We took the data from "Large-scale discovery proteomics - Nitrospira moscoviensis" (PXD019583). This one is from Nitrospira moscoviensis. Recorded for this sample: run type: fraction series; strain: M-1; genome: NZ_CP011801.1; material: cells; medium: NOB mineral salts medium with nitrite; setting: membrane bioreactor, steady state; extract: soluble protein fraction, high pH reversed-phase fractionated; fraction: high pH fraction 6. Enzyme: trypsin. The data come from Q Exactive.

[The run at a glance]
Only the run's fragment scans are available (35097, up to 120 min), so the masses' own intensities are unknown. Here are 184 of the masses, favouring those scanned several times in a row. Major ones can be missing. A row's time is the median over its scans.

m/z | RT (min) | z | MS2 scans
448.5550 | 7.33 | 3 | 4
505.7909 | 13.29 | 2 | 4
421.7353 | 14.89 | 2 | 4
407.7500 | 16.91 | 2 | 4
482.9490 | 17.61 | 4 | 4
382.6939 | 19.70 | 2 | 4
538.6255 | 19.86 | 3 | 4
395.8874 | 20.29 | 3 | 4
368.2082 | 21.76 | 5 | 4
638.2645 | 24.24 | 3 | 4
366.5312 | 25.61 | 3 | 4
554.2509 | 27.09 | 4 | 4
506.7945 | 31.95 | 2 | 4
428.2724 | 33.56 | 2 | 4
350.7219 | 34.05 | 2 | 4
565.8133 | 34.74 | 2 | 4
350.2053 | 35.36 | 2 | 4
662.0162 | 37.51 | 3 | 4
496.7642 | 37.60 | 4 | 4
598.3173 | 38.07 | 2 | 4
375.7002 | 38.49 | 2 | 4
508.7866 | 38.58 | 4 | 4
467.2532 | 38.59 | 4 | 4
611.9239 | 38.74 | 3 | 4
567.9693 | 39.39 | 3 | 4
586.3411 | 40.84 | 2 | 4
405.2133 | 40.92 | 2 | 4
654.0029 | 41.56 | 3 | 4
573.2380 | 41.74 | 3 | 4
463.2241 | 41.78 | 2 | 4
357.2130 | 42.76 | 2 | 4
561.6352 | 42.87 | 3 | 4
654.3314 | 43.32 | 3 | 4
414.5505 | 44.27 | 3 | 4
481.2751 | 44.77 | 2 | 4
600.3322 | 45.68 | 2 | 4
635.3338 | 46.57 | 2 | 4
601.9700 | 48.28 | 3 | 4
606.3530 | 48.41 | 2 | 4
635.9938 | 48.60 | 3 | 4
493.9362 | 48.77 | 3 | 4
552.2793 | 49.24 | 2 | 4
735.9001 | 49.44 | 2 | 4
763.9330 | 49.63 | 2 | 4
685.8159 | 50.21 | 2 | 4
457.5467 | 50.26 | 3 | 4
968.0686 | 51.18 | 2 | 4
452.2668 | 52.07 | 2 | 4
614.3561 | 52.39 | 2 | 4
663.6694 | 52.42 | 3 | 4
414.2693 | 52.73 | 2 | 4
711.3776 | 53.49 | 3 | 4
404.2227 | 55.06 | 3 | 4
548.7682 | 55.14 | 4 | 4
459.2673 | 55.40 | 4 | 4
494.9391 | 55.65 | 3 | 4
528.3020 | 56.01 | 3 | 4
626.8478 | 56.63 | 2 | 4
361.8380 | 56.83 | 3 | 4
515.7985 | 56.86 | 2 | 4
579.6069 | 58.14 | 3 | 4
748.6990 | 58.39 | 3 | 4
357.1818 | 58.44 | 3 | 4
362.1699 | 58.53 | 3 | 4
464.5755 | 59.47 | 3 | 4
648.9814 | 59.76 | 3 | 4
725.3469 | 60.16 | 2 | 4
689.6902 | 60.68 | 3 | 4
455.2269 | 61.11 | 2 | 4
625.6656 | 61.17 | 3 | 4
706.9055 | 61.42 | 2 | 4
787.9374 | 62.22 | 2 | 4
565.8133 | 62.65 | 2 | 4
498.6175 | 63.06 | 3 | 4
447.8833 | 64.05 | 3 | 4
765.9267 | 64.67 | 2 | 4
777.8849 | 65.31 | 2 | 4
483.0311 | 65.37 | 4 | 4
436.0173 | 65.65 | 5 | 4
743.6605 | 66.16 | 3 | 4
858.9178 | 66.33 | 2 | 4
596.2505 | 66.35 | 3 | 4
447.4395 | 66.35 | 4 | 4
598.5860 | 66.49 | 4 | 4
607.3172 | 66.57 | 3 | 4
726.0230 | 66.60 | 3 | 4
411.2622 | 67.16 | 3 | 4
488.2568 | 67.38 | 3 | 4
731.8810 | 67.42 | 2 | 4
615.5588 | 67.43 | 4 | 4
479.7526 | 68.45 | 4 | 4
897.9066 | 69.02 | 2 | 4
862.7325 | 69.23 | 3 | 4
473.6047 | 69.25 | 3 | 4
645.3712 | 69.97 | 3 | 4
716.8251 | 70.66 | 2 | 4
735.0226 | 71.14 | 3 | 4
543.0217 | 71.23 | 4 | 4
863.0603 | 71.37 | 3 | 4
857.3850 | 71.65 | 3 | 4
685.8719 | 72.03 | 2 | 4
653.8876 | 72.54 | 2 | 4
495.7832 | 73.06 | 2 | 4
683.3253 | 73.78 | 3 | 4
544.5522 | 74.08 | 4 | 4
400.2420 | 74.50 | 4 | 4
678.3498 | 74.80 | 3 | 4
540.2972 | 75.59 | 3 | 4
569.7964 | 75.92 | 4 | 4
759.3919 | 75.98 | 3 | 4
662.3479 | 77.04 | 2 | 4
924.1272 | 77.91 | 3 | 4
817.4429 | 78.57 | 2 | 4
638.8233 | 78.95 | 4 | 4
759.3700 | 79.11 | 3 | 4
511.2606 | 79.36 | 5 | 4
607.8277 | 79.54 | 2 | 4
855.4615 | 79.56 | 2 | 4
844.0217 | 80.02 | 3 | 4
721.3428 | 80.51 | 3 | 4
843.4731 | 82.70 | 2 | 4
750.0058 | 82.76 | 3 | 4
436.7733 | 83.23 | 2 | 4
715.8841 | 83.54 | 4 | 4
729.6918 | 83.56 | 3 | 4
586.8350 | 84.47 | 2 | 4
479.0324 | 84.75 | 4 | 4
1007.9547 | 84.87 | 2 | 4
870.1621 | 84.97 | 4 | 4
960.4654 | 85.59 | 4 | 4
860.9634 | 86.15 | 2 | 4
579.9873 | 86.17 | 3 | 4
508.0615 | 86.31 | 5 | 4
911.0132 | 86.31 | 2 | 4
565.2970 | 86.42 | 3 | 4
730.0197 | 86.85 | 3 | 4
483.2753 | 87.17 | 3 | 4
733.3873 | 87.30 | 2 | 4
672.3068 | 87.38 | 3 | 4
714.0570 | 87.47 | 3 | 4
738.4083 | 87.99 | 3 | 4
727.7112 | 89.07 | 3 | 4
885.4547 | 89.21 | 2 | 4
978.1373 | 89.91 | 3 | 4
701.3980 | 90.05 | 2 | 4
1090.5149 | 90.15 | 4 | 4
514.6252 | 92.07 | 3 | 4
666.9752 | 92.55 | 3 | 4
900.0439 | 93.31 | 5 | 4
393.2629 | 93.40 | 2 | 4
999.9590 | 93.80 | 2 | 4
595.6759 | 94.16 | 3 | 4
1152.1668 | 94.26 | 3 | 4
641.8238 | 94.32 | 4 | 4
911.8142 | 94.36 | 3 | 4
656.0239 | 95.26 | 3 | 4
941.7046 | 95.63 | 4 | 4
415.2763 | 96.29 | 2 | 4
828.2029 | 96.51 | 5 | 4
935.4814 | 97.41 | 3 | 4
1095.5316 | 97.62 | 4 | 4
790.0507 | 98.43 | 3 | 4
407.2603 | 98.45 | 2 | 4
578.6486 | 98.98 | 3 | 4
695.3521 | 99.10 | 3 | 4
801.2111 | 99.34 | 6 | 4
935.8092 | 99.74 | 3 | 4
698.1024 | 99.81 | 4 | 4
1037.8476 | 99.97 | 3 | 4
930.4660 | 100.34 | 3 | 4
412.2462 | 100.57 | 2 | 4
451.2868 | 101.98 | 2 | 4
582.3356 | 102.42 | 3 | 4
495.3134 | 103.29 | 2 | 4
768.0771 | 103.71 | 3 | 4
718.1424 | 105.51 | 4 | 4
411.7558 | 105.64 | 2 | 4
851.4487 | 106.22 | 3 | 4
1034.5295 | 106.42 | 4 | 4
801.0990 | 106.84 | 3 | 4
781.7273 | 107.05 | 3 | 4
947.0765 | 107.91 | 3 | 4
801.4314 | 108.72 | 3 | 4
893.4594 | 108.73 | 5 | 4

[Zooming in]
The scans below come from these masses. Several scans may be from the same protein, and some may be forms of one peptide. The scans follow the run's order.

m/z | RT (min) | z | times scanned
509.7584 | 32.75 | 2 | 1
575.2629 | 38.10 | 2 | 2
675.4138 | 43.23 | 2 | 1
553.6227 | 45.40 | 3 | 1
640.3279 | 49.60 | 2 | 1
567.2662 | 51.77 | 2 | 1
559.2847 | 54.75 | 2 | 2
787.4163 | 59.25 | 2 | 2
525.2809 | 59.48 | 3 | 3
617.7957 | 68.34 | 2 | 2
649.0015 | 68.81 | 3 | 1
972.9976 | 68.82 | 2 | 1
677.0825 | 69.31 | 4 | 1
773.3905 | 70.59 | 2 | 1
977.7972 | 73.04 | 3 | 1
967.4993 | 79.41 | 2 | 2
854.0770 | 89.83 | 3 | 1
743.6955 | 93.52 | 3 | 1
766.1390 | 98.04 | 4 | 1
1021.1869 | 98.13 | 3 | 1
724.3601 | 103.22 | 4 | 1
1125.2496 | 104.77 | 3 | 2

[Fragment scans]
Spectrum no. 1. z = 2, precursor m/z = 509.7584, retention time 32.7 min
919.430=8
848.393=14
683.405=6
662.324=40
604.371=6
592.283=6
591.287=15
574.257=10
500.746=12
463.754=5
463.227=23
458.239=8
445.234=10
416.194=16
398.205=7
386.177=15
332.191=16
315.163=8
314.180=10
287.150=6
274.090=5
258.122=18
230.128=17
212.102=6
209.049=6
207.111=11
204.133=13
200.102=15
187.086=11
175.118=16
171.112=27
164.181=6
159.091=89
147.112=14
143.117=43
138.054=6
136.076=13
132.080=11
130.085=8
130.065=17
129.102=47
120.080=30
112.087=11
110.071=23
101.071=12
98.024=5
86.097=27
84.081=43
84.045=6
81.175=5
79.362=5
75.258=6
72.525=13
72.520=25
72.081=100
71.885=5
Peak labels: y1 at 147.112, y2 at 204.133, y3 at 332.191, y4 at 463.227, y5 at 591.287, y6 at 662.324, y7 at 848.393, y8 at 919.430, b2 at 171.112, y1-18 at 129.102, y1-17 at 130.085, y3-18 at 314.180, y3-17 at 315.163, y5-17 at 574.257, y7-17^2 at 416.194, a2 at 143.117, parent-18^2 at 500.746, internal-AQ at 200.102, internal-AW-28 at 230.128, internal-AW at 258.122, internal-WAQ at 386.177, Imm-V at 72.081, Imm-Q-17 at 84.045, Imm-K-17 at 84.081, Imm-Q at 101.071, Imm-W at 159.091
Candidate: VAWAQMQGK
How sure: 0.99
Source protein: Potassium channel domain-containing protein (NITMOv2_1356, A0A0K2GA84)

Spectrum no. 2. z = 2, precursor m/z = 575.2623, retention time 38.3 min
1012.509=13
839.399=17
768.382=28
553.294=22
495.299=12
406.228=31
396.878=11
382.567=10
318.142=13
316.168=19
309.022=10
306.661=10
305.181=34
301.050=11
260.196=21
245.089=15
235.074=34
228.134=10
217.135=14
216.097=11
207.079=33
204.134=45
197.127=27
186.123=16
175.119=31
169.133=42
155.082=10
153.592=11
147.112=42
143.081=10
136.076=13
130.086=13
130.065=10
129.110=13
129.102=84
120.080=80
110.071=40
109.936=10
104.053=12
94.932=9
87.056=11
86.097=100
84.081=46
Peak labels: y1 at 147.112, y2 at 204.134, y3 at 305.181, y4 at 406.228, y5 at 553.294, y7 at 768.382, b2 at 235.074, y1-18 at 129.102, y1-17 at 130.086, y2-18 at 186.123, b3-64 at 318.142, a2 at 207.079, Imm-K-17 at 84.081, Imm-N at 87.056, Imm-M at 104.053, Imm-F at 120.080
Candidate: M[+15.9949]SFTNFTTGK
How sure: 0.99
Source protein: Activator of Hsp90 ATPase 1 family protein (NITMOv2_1380, A0A0K2GB41)

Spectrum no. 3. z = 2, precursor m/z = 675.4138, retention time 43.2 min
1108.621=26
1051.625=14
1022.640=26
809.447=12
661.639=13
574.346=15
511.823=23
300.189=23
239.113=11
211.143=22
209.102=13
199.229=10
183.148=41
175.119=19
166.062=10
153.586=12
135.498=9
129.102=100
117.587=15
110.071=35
Peak labels: y3 at 300.189, y10 at 1051.625, b11^2 at 574.346
Candidate: KLGVTRPANLPIA
How sure: 0.90
Source protein: Nif-specific regulatory protein NifA (nifA, A0A0K2GIZ6)

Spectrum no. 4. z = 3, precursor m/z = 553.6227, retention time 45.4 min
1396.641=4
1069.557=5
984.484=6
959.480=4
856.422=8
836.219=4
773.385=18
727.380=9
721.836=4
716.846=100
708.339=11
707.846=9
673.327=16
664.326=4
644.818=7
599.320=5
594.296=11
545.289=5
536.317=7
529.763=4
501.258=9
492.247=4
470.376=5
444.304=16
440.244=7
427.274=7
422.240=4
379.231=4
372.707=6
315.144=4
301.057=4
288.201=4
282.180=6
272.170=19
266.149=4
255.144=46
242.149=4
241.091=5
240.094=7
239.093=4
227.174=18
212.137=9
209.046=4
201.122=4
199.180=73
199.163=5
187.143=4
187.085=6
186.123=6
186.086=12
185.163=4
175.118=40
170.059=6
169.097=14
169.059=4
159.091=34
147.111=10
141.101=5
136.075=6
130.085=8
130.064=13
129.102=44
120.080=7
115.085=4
Peak labels: y1 at 175.118, y3 at 444.304, y6^2 at 372.707, y8^2 at 501.258, y9^2 at 594.296, y10^2 at 644.818, y11^2 at 673.327, y12^2 at 716.846, y13^2 at 773.385, b2 at 227.174, y3-17 at 427.274, y5-17 at 599.320, y6-17 at 727.380, y7-17 at 856.422, y8-17 at 984.484, y8-18^2 at 492.247, y11-18^2 at 664.326, y12-18^2 at 707.846, y12-17^2 at 708.339, a2 at 199.180, internal-QG at 186.086, internal-LS at 201.122, internal-WQ at 315.144, Imm-W at 159.091
Candidate: LLSGTWQEQGDLRR
How sure: 0.99
Source protein: Undecaprenyl-diphosphatase (uppP, A0A0K2G9W9)

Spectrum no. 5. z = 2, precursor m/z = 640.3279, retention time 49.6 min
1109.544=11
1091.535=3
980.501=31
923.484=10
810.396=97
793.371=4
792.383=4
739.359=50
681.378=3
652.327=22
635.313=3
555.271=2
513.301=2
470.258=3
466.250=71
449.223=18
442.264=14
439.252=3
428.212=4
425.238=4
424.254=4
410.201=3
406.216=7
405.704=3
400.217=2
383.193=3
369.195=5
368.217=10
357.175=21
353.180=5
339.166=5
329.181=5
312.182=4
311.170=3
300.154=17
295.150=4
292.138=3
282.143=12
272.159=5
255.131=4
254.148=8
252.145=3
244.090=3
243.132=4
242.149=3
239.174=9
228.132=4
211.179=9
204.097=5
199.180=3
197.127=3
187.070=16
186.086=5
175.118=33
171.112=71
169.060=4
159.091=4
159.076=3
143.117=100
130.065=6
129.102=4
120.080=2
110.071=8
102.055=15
Peak labels: y1 at 175.118, y3 at 369.195, y4 at 466.250, y5 at 652.327, y6 at 739.359, y7 at 810.396, y7^2 at 405.704, y8 at 923.484, y9 at 980.501, y10 at 1109.544, y10^2 at 555.271, b2 at 171.112, b3 at 300.154, b4 at 357.175, b5 at 470.258, y2-17 at 295.150, y4-17 at 449.223, y7-18 at 792.383, y7-17 at 793.371, y10-18 at 1091.535, b3-18 at 282.143, b4-18 at 339.166, a2 at 143.117, a3 at 272.159, a4 at 329.181, a5 at 442.264, internal-AS at 159.076, internal-EG-18 at 169.060, internal-EG at 187.070, internal-GIA at 242.149, internal-LE at 243.132, internal-PGH at 292.138, Imm-E at 102.055, Imm-H at 110.071, Imm-W at 159.091
Candidate: GLEGIASWPGHR
How sure: 0.99
Source protein: Pyruvate:ferredoxin oxidoreductase alpha subunit (forA, A0A0K2G835)

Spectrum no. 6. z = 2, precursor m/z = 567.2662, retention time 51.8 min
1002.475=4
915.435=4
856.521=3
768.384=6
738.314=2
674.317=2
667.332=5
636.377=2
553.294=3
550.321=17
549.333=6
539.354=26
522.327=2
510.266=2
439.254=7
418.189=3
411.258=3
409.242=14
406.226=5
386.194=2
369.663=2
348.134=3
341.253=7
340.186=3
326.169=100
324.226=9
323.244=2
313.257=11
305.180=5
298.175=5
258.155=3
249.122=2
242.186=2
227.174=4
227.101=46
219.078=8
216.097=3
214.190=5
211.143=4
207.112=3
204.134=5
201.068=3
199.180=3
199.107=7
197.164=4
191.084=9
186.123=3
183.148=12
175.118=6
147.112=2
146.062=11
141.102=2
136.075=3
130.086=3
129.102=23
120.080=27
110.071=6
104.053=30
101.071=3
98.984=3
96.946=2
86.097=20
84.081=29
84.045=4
Relative to scan 2, this peptide measures about 15.99 Da lighter. Shared peaks include that scan's y1, y2, y3, y4, y5 and y7. Moved by the same mass: scan 2's b2 to 219.078.
Peak labels: y1 at 147.112, y2 at 204.134, y3 at 305.180, y4 at 406.226, y5 at 553.294, y6 at 667.332, y7 at 768.384, y9 at 1002.475, b2 at 219.078, y1-18 at 129.102, y1-17 at 130.086, y2-18 at 186.123, b2-18 at 201.068, b3-18 at 348.134, a2 at 191.084, Imm-K-17 at 84.081, Imm-M at 104.053, Imm-F at 120.080
Candidate: MSFTNFTTGK
How sure: 0.99
Source protein: Activator of Hsp90 ATPase 1 family protein (NITMOv2_1380, A0A0K2GB41)

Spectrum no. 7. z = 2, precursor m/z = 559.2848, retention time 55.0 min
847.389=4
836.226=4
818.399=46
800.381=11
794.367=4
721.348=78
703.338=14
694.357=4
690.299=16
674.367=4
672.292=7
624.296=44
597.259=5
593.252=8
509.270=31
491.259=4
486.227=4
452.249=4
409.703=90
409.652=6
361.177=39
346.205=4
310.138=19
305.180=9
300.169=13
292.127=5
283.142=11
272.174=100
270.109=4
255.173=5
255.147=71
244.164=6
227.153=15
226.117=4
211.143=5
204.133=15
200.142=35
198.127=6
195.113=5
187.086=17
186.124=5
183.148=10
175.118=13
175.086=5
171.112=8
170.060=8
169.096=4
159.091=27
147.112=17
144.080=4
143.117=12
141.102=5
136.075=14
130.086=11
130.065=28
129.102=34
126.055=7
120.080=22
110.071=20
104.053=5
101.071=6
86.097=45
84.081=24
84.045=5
Peak labels: y1 at 147.112, y2 at 204.133, y3 at 305.180, y4 at 452.249, y5 at 509.270, y6 at 624.296, y7 at 721.348, y7^2 at 361.177, y8 at 818.399, y8^2 at 409.703, b2 at 300.169, y1-18 at 129.102, y1-17 at 130.086, y2-18 at 186.124, y5-18 at 491.259, y7-18 at 703.338, a2 at 272.174, internal-LP-28 at 183.148, internal-PP at 195.113, internal-LP at 211.143, internal-PN[+0.9840]G at 270.109, internal-PPN[+0.9840] at 310.138, Imm-K-17 at 84.081, Imm-L/I at 86.097, Imm-F at 120.080, Imm-W at 159.091
Candidate: WLPPN[+0.9840]GFTGK
How sure: 0.99
Source protein: Activator of Hsp90 ATPase 1 family protein (NITMOv2_1380, A0A0K2GB41)

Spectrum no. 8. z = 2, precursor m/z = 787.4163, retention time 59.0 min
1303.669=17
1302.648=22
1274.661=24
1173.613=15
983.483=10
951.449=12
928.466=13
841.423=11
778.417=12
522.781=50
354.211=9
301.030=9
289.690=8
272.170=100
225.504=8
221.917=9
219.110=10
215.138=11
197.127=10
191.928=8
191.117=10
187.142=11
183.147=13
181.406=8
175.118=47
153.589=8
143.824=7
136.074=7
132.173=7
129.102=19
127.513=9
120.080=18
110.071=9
Peak labels: y1 at 175.118, y2 at 272.170, y9^2 at 522.781, b2 at 215.138, b11 at 1173.613, b12 at 1302.648, y7-17 at 841.423, y8-17 at 928.466, b2-18 at 197.127, a2 at 187.142, a12 at 1274.661, parent-18^2 at 778.417, Imm-F at 120.080
Candidate: LTISDVSGPFREPR
How sure: 0.90
Source protein: Uncharacterized protein (NITMOv2_1108, A0A0K2G9K5)

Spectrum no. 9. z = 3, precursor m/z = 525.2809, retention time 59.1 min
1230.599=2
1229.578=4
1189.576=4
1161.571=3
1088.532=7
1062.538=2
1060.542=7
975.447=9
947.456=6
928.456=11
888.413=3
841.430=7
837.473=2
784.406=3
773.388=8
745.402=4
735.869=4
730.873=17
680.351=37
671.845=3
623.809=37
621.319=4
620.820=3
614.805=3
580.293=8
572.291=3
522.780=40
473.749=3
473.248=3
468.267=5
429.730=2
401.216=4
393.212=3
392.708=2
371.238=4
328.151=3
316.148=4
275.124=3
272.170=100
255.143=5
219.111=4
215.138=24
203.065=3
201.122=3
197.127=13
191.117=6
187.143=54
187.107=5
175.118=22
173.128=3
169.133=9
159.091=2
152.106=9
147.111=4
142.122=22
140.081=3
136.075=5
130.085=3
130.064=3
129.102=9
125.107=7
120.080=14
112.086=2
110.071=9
Same neutral mass as scan 8, in a different charge state and at about the same time. Shared peaks include scan 8's b2, y1, y2 and y9^2.
Peak labels: y1 at 175.118, y2 at 272.170, y3 at 401.216, y7^2 at 429.730, y8^2 at 473.248, y9^2 at 522.780, y10^2 at 580.293, y11^2 at 623.809, y12^2 at 680.351, y13^2 at 730.873, b2 at 215.138, y2-17 at 255.143, y6-17 at 784.406, y6-17^2 at 392.708, y7-17 at 841.430, y8-17 at 928.456, y11-17 at 1229.578, y11-18^2 at 614.805, b2-18 at 197.127, a2 at 187.143, internal-IS-28 at 173.128, internal-VS at 187.107, internal-IS at 201.122, internal-SD at 203.065, internal-ISD at 316.148, Imm-R-17 at 112.086, Imm-F at 120.080, y8^2+i at 473.749
Candidate: LTISDVSGPFREPR
How sure: 0.99
Source protein: Uncharacterized protein (NITMOv2_1108, A0A0K2G9K5)

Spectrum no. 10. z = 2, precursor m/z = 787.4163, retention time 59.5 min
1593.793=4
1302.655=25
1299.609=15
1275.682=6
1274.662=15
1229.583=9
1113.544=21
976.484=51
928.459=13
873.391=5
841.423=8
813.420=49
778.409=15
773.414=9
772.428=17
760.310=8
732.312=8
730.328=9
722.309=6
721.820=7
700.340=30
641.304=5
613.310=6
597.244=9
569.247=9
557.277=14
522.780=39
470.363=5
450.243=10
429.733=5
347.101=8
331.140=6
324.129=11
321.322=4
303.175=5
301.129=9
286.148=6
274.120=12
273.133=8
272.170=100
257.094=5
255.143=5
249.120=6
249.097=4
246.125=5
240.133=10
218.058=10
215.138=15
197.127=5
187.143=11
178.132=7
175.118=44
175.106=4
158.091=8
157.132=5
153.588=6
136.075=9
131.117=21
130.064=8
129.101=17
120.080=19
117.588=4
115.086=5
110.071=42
The same precursor as scan 8. The peaks in common include that scan's b2, b12, y1, y2 and y9^2.
Peak labels: y1 at 175.118, y2 at 272.170, y7^2 at 429.733, y9^2 at 522.780, b2 at 215.138, b12 at 1302.655, y1-17 at 158.091, y2-17 at 255.143, y7-17 at 841.423, y8-17 at 928.459, y11-17 at 1229.583, b2-18 at 197.127, a2 at 187.143, a12 at 1274.662, parent-18^2 at 778.409, Imm-F at 120.080
Candidate: LTISDVSGPFREPR
How sure: 0.90
Source protein: Uncharacterized protein (NITMOv2_1108, A0A0K2G9K5)
Probable co-eluting peptide: LC[+57.0215]GEHYLSYFQR [z=2] - b2 at 274.120, y2 at 303.175, b3 at 331.140, y3 at 450.243, b5 at 597.244, y4 at 613.310, y5 at 700.340, b6 at 760.310, y6 at 813.420, b7 at 873.391, y7 at 976.484, y8 at 1113.544, y10 at 1299.609

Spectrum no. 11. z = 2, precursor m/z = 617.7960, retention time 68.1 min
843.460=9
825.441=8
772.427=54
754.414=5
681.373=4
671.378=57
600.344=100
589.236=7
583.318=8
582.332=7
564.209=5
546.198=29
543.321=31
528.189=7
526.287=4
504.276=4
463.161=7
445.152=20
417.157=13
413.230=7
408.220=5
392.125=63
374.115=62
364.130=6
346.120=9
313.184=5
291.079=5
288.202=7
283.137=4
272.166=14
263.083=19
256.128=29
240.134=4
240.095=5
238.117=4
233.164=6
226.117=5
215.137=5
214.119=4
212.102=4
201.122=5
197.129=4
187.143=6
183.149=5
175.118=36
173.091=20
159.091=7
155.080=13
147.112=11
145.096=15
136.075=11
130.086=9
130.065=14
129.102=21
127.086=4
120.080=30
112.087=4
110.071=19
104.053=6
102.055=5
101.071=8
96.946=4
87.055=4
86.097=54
Peak labels: y1 at 175.118, y2 at 288.202, y5 at 543.321, y6 at 600.344, y7 at 671.378, y8 at 772.427, y9 at 843.460, b2 at 291.079, b3 at 392.125, b4 at 463.161, b5 at 564.209, y6-18 at 582.332, y6-17 at 583.318, y8-18 at 754.414, y9-18^2 at 413.230, b3-18 at 374.115, b4-18 at 445.152, b5-18 at 546.198, a2 at 263.083, a3 at 364.130, internal-GP-28 at 127.086, internal-TA-28 at 145.096, internal-GP at 155.080, internal-TA at 173.091, internal-TL-28 at 187.143, internal-TL-18 at 197.129, internal-GPG at 212.102, internal-TL at 215.137, internal-AGP at 226.117, internal-PGT-18 at 238.117, internal-PGT at 256.128, internal-AGPG at 283.137, Imm-L/I at 86.097, Imm-R-17 at 112.087, Imm-F at 120.080
Candidate: C[+39.9949]FTATAGPGTLR
How sure: 0.75
Source protein: Pyruvate:ferredoxin oxidoreductase alpha subunit (forA, A0A0K2G835), if the peptide is right

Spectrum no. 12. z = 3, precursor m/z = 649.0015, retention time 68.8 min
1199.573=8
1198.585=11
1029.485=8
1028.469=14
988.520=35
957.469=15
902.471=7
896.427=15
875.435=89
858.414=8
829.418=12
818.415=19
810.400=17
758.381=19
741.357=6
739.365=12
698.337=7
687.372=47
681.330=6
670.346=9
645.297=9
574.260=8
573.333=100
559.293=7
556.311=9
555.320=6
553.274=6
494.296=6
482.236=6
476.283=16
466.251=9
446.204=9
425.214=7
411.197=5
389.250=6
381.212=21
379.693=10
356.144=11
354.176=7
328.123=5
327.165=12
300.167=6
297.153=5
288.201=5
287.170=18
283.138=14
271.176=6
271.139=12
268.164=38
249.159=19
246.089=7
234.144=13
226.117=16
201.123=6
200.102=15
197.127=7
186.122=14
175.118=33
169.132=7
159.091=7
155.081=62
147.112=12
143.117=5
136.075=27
Peak labels: y1 at 175.118, y2 at 288.201, y3 at 389.250, y4 at 476.283, y5 at 573.333, y5^2 at 287.170, y6 at 687.372, y7 at 818.415, y8 at 875.435, y9 at 988.520, b8 at 758.381, b9 at 829.418, b10 at 957.469, y2-17 at 271.176, y3-18^2 at 186.122, y5-18 at 555.320, y5-17 at 556.311, y6-17 at 670.346, y8-17 at 858.414, b8-17 at 741.357, a2 at 249.159, internal-AQ at 200.102, internal-PQ at 226.117, internal-MN at 246.089, internal-AAQ at 271.139, internal-GPQ at 283.138, internal-PQGA at 354.176, internal-PQGAA at 425.214, internal-YGPQ at 446.204, Imm-Y at 136.075
Candidate: IYGPQGAAAQLGMNPSTLR
How sure: 0.99
Source protein: Nif-specific regulatory protein NifA (nifA, A0A0K2GIZ6)
Probable co-eluting peptide: PGLMSADEIFSK [z=2] - y1 at 147.112, b2 at 155.081, y2 at 234.144, b3 at 268.164, y3 at 381.212, y4 at 494.296, y8 at 896.427

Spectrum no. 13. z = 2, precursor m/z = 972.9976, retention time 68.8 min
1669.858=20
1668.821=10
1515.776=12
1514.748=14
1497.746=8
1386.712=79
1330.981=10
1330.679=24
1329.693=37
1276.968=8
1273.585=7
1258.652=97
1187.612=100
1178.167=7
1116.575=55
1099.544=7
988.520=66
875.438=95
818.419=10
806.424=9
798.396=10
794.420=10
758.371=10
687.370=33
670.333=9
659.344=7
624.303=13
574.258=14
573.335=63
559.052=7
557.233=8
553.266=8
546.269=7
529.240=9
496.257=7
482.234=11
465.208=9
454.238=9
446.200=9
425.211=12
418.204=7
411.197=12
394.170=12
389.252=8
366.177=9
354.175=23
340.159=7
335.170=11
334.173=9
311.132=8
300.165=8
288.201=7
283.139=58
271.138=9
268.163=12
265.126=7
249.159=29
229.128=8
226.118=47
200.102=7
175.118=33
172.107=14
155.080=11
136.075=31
Same neutral mass as scan 12, in a different charge state and at about the same time. Recurring here: that scan's y1, y2, y3, y5, y6, y7, y8 and y9.
Peak labels: y1 at 175.118, y2 at 288.201, y3 at 389.252, y5 at 573.335, y6 at 687.370, y7 at 818.419, y8 at 875.438, y9 at 988.520, y10 at 1116.575, y11 at 1187.612, y12 at 1258.652, y13 at 1329.693, y14 at 1386.712, y15 at 1514.748, y16^2 at 806.424, y17 at 1668.821, b3 at 334.173, b8 at 758.371, y10-17 at 1099.544, y15-17 at 1497.746, a2 at 249.159, internal-GP at 155.080, internal-AQ-28 at 172.107, internal-AQ at 200.102, internal-PQ at 226.118, internal-AAQ at 271.138, internal-GPQ at 283.139, internal-GPQG at 340.159, internal-PQGA at 354.175, internal-PQGAA at 425.211, internal-YGPQ at 446.200, Imm-Y at 136.075
Candidate: IYGPQGAAAQLGMNPSTLR
How sure: 0.99
Source protein: Nif-specific regulatory protein NifA (nifA, A0A0K2GIZ6)

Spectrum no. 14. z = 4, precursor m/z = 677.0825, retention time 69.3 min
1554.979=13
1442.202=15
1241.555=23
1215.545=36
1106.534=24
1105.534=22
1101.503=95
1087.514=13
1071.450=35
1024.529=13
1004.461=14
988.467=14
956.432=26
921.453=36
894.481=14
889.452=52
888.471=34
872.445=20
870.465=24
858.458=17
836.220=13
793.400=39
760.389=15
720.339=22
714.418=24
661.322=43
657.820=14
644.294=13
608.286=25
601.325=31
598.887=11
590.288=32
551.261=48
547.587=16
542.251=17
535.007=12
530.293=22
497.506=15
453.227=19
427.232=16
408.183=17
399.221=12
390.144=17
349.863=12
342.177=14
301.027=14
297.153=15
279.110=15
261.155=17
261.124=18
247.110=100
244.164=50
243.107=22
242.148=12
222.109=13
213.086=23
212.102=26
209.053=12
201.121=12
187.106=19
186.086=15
Peak labels: y3 at 453.227, y4 at 590.288, y5 at 661.322, y6 at 760.389, y7 at 889.452, y7^3 at 297.153, y8 at 1004.461, y9 at 1101.503, y9^2 at 551.261, y10 at 1215.545, y10^2 at 608.286, y11^2 at 657.820, b5 at 530.293, b6 at 601.325, b7 at 714.418, b9 at 888.471, y5-17 at 644.294, y9-18^2 at 542.251, b9-18 at 870.465, b16-18^2 at 793.400, internal-GQ at 186.086, internal-NP at 212.102, internal-PD at 213.086, internal-GGQ at 243.107, internal-IM[+15.9949] at 261.124, internal-QVN at 342.177, internal-M[+15.9949]GGQ at 390.144
Candidate: KSTNVALSSIM[+15.9949]GGQVNPDEVAHFMR picked at isotope +1
How sure: 0.98
Source protein: Pyruvate:ferredoxin oxidoreductase alpha subunit (forA, A0A0K2G835)

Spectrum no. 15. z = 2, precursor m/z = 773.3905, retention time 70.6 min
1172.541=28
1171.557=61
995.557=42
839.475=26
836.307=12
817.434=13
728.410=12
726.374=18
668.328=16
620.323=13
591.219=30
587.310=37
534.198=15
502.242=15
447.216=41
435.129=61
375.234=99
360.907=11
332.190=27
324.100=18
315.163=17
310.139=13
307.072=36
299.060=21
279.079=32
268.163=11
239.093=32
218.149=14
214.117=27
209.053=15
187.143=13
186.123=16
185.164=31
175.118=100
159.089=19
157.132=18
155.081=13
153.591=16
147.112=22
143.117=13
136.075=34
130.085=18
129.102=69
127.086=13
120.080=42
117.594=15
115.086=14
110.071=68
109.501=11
Peak labels: y1 at 175.118, y3 at 375.234, y5 at 587.310, b2 at 307.072, b3 at 435.129, b4 at 534.198, b5 at 591.219, b10 at 1171.557, y7-17 at 839.475, y9-17 at 995.557, a2 at 279.079, Imm-Y at 136.075
Candidate: C[+39.9949]YQVGVIRPDSLR
How sure: 0.75
Source protein: Uncharacterized protein (NITMOv2_0781, A0A0K2G9D2), if the peptide is right

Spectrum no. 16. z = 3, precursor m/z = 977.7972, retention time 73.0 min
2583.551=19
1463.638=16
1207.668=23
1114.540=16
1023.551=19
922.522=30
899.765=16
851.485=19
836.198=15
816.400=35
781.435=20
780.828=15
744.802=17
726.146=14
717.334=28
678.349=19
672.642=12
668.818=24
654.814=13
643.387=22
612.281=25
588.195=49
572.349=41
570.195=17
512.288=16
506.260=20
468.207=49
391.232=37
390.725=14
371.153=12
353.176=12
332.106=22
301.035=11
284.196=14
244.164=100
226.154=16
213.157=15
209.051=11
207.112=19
Peak labels: -
Candidate: no reliable match

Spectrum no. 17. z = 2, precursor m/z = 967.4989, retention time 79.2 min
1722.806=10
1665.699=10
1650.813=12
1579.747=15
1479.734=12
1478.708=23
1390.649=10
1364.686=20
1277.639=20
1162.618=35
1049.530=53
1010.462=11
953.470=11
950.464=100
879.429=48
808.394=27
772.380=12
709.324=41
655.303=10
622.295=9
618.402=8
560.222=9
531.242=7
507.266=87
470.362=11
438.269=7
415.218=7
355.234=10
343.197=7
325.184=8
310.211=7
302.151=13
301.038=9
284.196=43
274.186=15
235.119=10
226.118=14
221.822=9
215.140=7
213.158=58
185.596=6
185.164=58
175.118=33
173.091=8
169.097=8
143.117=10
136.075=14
Peak labels: y1 at 175.118, y4 at 507.266, y5 at 622.295, y6 at 709.324, y7 at 808.394, y8 at 879.429, y9 at 950.464, y10 at 1049.530, y11 at 1162.618, y12 at 1277.639, y13 at 1364.686, y14 at 1478.708, y15 at 1579.747, y16 at 1650.813, b2 at 213.158, b3 at 284.196, b4 at 355.234, b8 at 772.380, b5-18 at 438.269, a2 at 185.164, internal-AT at 173.091, internal-SDLV at 415.218
Candidate: VIAATNSDLVAAVSDGQFR
How sure: 0.99
Source protein: Nif-specific regulatory protein NifA (nifA, A0A0K2GIZ6)

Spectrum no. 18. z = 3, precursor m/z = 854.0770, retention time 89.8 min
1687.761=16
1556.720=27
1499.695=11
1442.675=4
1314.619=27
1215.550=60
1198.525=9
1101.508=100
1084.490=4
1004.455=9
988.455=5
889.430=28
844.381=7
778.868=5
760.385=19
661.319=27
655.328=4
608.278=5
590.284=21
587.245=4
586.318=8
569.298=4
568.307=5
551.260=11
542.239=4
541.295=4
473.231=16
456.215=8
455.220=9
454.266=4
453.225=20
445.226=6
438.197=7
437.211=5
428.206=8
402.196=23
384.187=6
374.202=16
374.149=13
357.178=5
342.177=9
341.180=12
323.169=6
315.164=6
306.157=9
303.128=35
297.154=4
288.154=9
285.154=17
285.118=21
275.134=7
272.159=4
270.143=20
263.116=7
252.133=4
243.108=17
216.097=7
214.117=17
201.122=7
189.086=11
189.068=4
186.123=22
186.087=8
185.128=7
Peak labels: y2 at 306.157, y3 at 453.225, y4 at 590.284, y5 at 661.319, y7 at 889.430, y8 at 1004.455, y9 at 1101.508, y9^2 at 551.260, y10 at 1215.550, y10^2 at 608.278, y11 at 1314.619, y12 at 1442.675, y13 at 1499.695, y14 at 1556.720, y14^2 at 778.868, y15 at 1687.761, y15^2 at 844.381, b2 at 189.086, b3 at 303.128, b4 at 402.196, b5 at 473.231, b6 at 586.318, b8 at 760.385, y9-17 at 1084.490, y10-17 at 1198.525, b3-18 at 285.118, b4-18 at 384.187, b5-18 at 455.220, b6-18 at 568.307, a3 at 275.134, a4 at 374.202, internal-AL at 185.128, internal-GQ at 186.087, internal-NV-28 at 186.123, internal-MG at 189.068, internal-LS at 201.122, internal-NV at 214.117, internal-TN at 216.097, internal-GGQ at 243.108, internal-LSS-18 at 270.143, internal-ALS at 272.159, internal-NVA at 285.154, internal-LSS at 288.154, internal-TNV-18 at 297.154, internal-TNV at 315.164, internal-QVN at 342.177, internal-MGGQ at 374.149, internal-EVAH at 437.211
Candidate: STNVALSSIMGGQVNPDEVAHFMR
How sure: 0.99
Source protein: Pyruvate:ferredoxin oxidoreductase alpha subunit (forA, A0A0K2G835)

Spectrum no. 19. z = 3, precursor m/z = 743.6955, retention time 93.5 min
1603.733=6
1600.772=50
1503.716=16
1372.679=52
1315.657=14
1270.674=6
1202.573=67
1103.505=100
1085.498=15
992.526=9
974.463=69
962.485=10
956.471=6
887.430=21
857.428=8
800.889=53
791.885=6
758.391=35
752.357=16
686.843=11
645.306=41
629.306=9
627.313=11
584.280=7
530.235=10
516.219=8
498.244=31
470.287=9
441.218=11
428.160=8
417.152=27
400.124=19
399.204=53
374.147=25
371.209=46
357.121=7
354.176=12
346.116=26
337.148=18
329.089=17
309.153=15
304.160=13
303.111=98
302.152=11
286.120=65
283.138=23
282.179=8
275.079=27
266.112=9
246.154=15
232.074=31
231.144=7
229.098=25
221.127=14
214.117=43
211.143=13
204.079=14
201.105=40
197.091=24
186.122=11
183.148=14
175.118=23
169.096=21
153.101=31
Peak labels: y1 at 175.118, y2 at 304.160, y3 at 441.218, y4 at 498.244, y5 at 645.306, y6 at 758.391, y7 at 887.430, y8 at 974.463, y9 at 1103.505, y10 at 1202.573, y11 at 1315.657, y12 at 1372.679, y12^2 at 686.843, y13 at 1503.716, y13^2 at 752.357, y14 at 1600.772, y14^2 at 800.889, y15^2 at 857.428, b2 at 214.117, b3 at 374.147, b5 at 516.219, b6 at 629.306, y9-18 at 1085.498, y14-18^2 at 791.885, b2-17 at 197.091, b3-17 at 357.121, b4-17 at 428.160, a2 at 186.122, internal-LP-28 at 183.148, internal-PM-28 at 201.105, internal-C[+57.0215]A-28 at 204.079, internal-LP at 211.143, internal-PM at 229.098, internal-C[+57.0215]A at 232.074, internal-NC[+57.0215] at 275.079, internal-ALP at 282.179, internal-PMG at 286.120, internal-MGL at 302.152, internal-C[+57.0215]AA at 303.111, internal-NC[+57.0215]A at 346.116, internal-LPMG at 399.204, internal-NC[+57.0215]AA at 417.152, internal-PMGLVE at 627.313
Candidate: VNC[+57.0215]AALPMGLVESELFGHER
How sure: 0.99
Source protein: Nif-specific regulatory protein NifA (nifA, A0A0K2GIZ6)

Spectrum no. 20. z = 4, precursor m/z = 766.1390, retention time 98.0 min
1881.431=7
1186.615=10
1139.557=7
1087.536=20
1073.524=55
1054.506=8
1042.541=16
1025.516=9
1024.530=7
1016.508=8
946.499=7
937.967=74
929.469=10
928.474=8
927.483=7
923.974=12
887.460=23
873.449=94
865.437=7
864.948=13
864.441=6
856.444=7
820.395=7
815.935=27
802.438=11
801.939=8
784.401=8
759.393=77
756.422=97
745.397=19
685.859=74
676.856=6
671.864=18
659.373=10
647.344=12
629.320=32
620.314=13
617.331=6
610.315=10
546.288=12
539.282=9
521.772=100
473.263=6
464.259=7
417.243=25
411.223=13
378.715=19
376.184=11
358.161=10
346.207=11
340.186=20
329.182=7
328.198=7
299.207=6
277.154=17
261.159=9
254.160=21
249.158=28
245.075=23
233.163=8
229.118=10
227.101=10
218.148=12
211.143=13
Peak labels: y2 at 218.148, y3 at 346.207, y4 at 417.243, y5 at 546.288, y6 at 659.373, y7 at 756.422, y7^2 at 378.715, y8 at 887.460, y9 at 1016.508, y10 at 1073.524, y11 at 1186.615, b2 at 254.160, b8^2 at 464.259, b9 at 1042.541, b9^2 at 521.772, b12^2 at 629.320, b13^2 at 685.859, b14^2 at 759.393, b15^2 at 815.935, b16^2 at 873.449, b17^2 at 937.967, b20^2 at 1087.536, y3-18 at 328.198, y3-17 at 329.182, b9-18 at 1024.530, b9-17 at 1025.516, b11-17 at 1139.557, b12-18^2 at 620.314, b13-18^2 at 676.856, b16-18^2 at 864.441, internal-PL at 211.143, internal-LD at 229.118, internal-LF-28 at 233.163, internal-DE at 245.075, internal-LF at 261.159, internal-PLE at 340.186, internal-LDE at 358.161, internal-FLD at 376.184, internal-PLEA at 411.223, internal-PLEAQ at 539.282, internal-PLEAQA at 610.315, b16-18^2+i at 864.948
Candidate: RPGRFELAN[+0.9840]GGTLFLDEIGEMPLEAQAK picked at isotope +1
How sure: 0.90
Source protein: Nif-specific regulatory protein NifA (nifA, A0A0K2GIZ6)

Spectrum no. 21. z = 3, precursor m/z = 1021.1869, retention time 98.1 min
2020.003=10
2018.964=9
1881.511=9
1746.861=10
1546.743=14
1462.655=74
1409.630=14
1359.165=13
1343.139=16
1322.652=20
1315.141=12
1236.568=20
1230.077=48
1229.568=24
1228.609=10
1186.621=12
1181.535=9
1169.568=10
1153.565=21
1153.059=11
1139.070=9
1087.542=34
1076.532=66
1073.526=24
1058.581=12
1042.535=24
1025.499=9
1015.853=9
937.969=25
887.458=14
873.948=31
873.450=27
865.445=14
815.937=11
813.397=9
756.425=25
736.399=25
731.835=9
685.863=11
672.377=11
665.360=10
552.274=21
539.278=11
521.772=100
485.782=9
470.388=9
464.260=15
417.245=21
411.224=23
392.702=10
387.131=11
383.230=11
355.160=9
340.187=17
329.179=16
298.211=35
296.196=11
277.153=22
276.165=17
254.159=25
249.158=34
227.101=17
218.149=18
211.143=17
Peak labels: y2 at 218.149, y4 at 417.245, y7 at 756.425, y8 at 887.458, y10 at 1073.526, y11 at 1186.621, b2 at 254.159, b8^2 at 464.260, b9 at 1042.535, b9^2 at 521.772, b13^2 at 685.863, b15^2 at 815.937, b16^2 at 873.450, b17^2 at 937.969, b20^2 at 1087.542, b21^2 at 1153.059, b24^2 at 1322.652, y3-17 at 329.179, y11-17 at 1169.568, b9-17 at 1025.499, internal-PLE at 340.187, internal-PLEA at 411.224, internal-PLEAQ at 539.278, b16^2+i at 873.948, b21^2+i at 1153.565
Candidate: RPGRFELAN[+0.9840]GGTLFLDEIGEMPLEAQAK picked at isotope +1
How sure: 0.90
Source protein: Nif-specific regulatory protein NifA (nifA, A0A0K2GIZ6)

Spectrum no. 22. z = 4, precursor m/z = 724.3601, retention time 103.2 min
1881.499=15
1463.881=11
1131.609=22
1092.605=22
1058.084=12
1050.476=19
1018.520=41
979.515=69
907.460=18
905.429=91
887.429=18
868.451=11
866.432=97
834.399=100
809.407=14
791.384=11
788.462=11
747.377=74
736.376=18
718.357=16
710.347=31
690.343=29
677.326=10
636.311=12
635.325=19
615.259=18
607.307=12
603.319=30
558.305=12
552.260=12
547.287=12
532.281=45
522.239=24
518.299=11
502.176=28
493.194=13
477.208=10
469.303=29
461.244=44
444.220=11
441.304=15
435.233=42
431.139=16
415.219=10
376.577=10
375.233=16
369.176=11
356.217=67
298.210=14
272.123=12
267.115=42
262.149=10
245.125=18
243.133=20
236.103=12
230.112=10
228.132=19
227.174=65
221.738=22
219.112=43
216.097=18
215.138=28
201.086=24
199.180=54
Peak labels: y2 at 262.149, y4 at 461.244, y5 at 532.281, y6 at 603.319, y7 at 690.343, y8 at 747.377, y9 at 834.399, y10 at 905.429, y11 at 1018.520, y12 at 1131.609, b5 at 522.239, b6 at 635.325, b7 at 736.376, b10 at 1050.476, y2-17 at 245.125, y4-17 at 444.220, y10-18 at 887.429, b7-18 at 718.357, a2 at 267.115, internal-ASG at 216.097, internal-GGL at 228.132, internal-SAA at 230.112, internal-AEA at 272.123, internal-AII at 298.210, internal-LTAE at 415.219, internal-DDAE at 431.139
Candidate: YMGGLLTAENVDDAEAIIIASGSAAAQSR
How sure: 0.99
Source protein: Pyruvate:ferredoxin oxidoreductase alpha subunit (forA, A0A0K2G835)

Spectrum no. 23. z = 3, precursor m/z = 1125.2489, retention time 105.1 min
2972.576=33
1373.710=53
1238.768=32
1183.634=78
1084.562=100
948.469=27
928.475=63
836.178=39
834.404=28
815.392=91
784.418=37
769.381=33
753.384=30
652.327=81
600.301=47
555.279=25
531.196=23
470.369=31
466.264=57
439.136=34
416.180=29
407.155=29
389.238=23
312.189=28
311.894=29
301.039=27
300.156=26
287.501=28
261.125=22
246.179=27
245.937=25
Peak labels: y2 at 246.179, y4 at 466.264, y6 at 652.327, y7 at 815.392, y8 at 928.475, y10 at 1084.562, y11 at 1183.634, b4 at 416.180, b6 at 600.301, b8 at 784.418, internal-YP at 261.125, internal-DLA at 300.156, internal-PIT at 312.189, internal-YGEG at 407.155
Candidate: SNVDLAIAYPITPQSETM[+15.9949]QLVGVLYGEGYVK picked at isotope +2
How sure: 0.85
Source protein: Pyruvate:ferredoxin oxidoreductase alpha subunit (forA, A0A0K2G835)

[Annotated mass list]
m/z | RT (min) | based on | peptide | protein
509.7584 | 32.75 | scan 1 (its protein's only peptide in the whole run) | VAWAQMQGK | Potassium channel domain-containing protein (A0A0K2GA84) (rests on one peptide)
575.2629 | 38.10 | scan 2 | M[+15.9949]SFTNFTTGK | Activator of Hsp90 ATPase 1 family protein (A0A0K2GB41)
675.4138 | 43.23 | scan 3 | KLGVTRPANLPIA | nifA
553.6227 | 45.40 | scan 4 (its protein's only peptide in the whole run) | LLSGTWQEQGDLRR | uppP (rests on one peptide)
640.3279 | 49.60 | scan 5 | GLEGIASWPGHR | forA
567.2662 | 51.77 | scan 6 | MSFTNFTTGK | Activator of Hsp90 ATPase 1 family protein (A0A0K2GB41)
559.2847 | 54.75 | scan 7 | WLPPN[+0.9840]GFTGK | Activator of Hsp90 ATPase 1 family protein (A0A0K2GB41)
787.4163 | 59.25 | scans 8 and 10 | LTISDVSGPFREPR | Uncharacterized protein (A0A0K2G9K5)
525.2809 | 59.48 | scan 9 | LTISDVSGPFREPR | Uncharacterized protein (A0A0K2G9K5)
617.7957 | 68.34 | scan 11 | C[+39.9949]FTATAGPGTLR (uncertain) | forA, if the peptide is right
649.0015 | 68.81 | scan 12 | IYGPQGAAAQLGMNPSTLR | nifA
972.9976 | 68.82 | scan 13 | IYGPQGAAAQLGMNPSTLR | nifA
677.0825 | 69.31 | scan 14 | KSTNVALSSIM[+15.9949]GGQVNPDEVAHFMR picked at isotope +1 | forA
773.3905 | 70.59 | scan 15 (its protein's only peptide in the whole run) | C[+39.9949]YQVGVIRPDSLR (uncertain) | Uncharacterized protein (A0A0K2G9D2), if the peptide is right (rests on one peptide)
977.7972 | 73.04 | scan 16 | unknown | -
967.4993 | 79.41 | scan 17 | VIAATNSDLVAAVSDGQFR | nifA
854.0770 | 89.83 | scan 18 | STNVALSSIMGGQVNPDEVAHFMR | forA
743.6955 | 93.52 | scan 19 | VNC[+57.0215]AALPMGLVESELFGHER | nifA
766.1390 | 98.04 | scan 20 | RPGRFELAN[+0.9840]GGTLFLDEIGEMPLEAQAK picked at isotope +1 | nifA
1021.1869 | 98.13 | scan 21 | RPGRFELAN[+0.9840]GGTLFLDEIGEMPLEAQAK picked at isotope +1 | nifA
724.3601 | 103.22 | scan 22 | YMGGLLTAENVDDAEAIIIASGSAAAQSR | forA
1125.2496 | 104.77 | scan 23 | SNVDLAIAYPITPQSETM[+15.9949]QLVGVLYGEGYVK picked at isotope +2 | forA

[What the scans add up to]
- Scans 2, 6 and 7: 2 peptides of Activator of Hsp90 ATPase 1 family protein (NITMOv2_1380, A0A0K2GB41). These scans cover residues 32-41 and 55-64 of its 148 residues.
- Scans 3, 12, 13, 17, 19, 20 and 21: 5 peptides of Nif-specific regulatory protein NifA (nifA, A0A0K2GIZ6). These scans cover residues 253-272, 282-309, 334-352, 473-491 and 496-508 of its 508 residues.
- Scans 5, 14, 18, 22 and 23: 5 peptides of Pyruvate:ferredoxin oxidoreductase alpha subunit (forA, A0A0K2G835). These scans cover residues 68-98, 135-146, 295-323 and 418-442 of its 444 residues. Scan 11 may belong here too.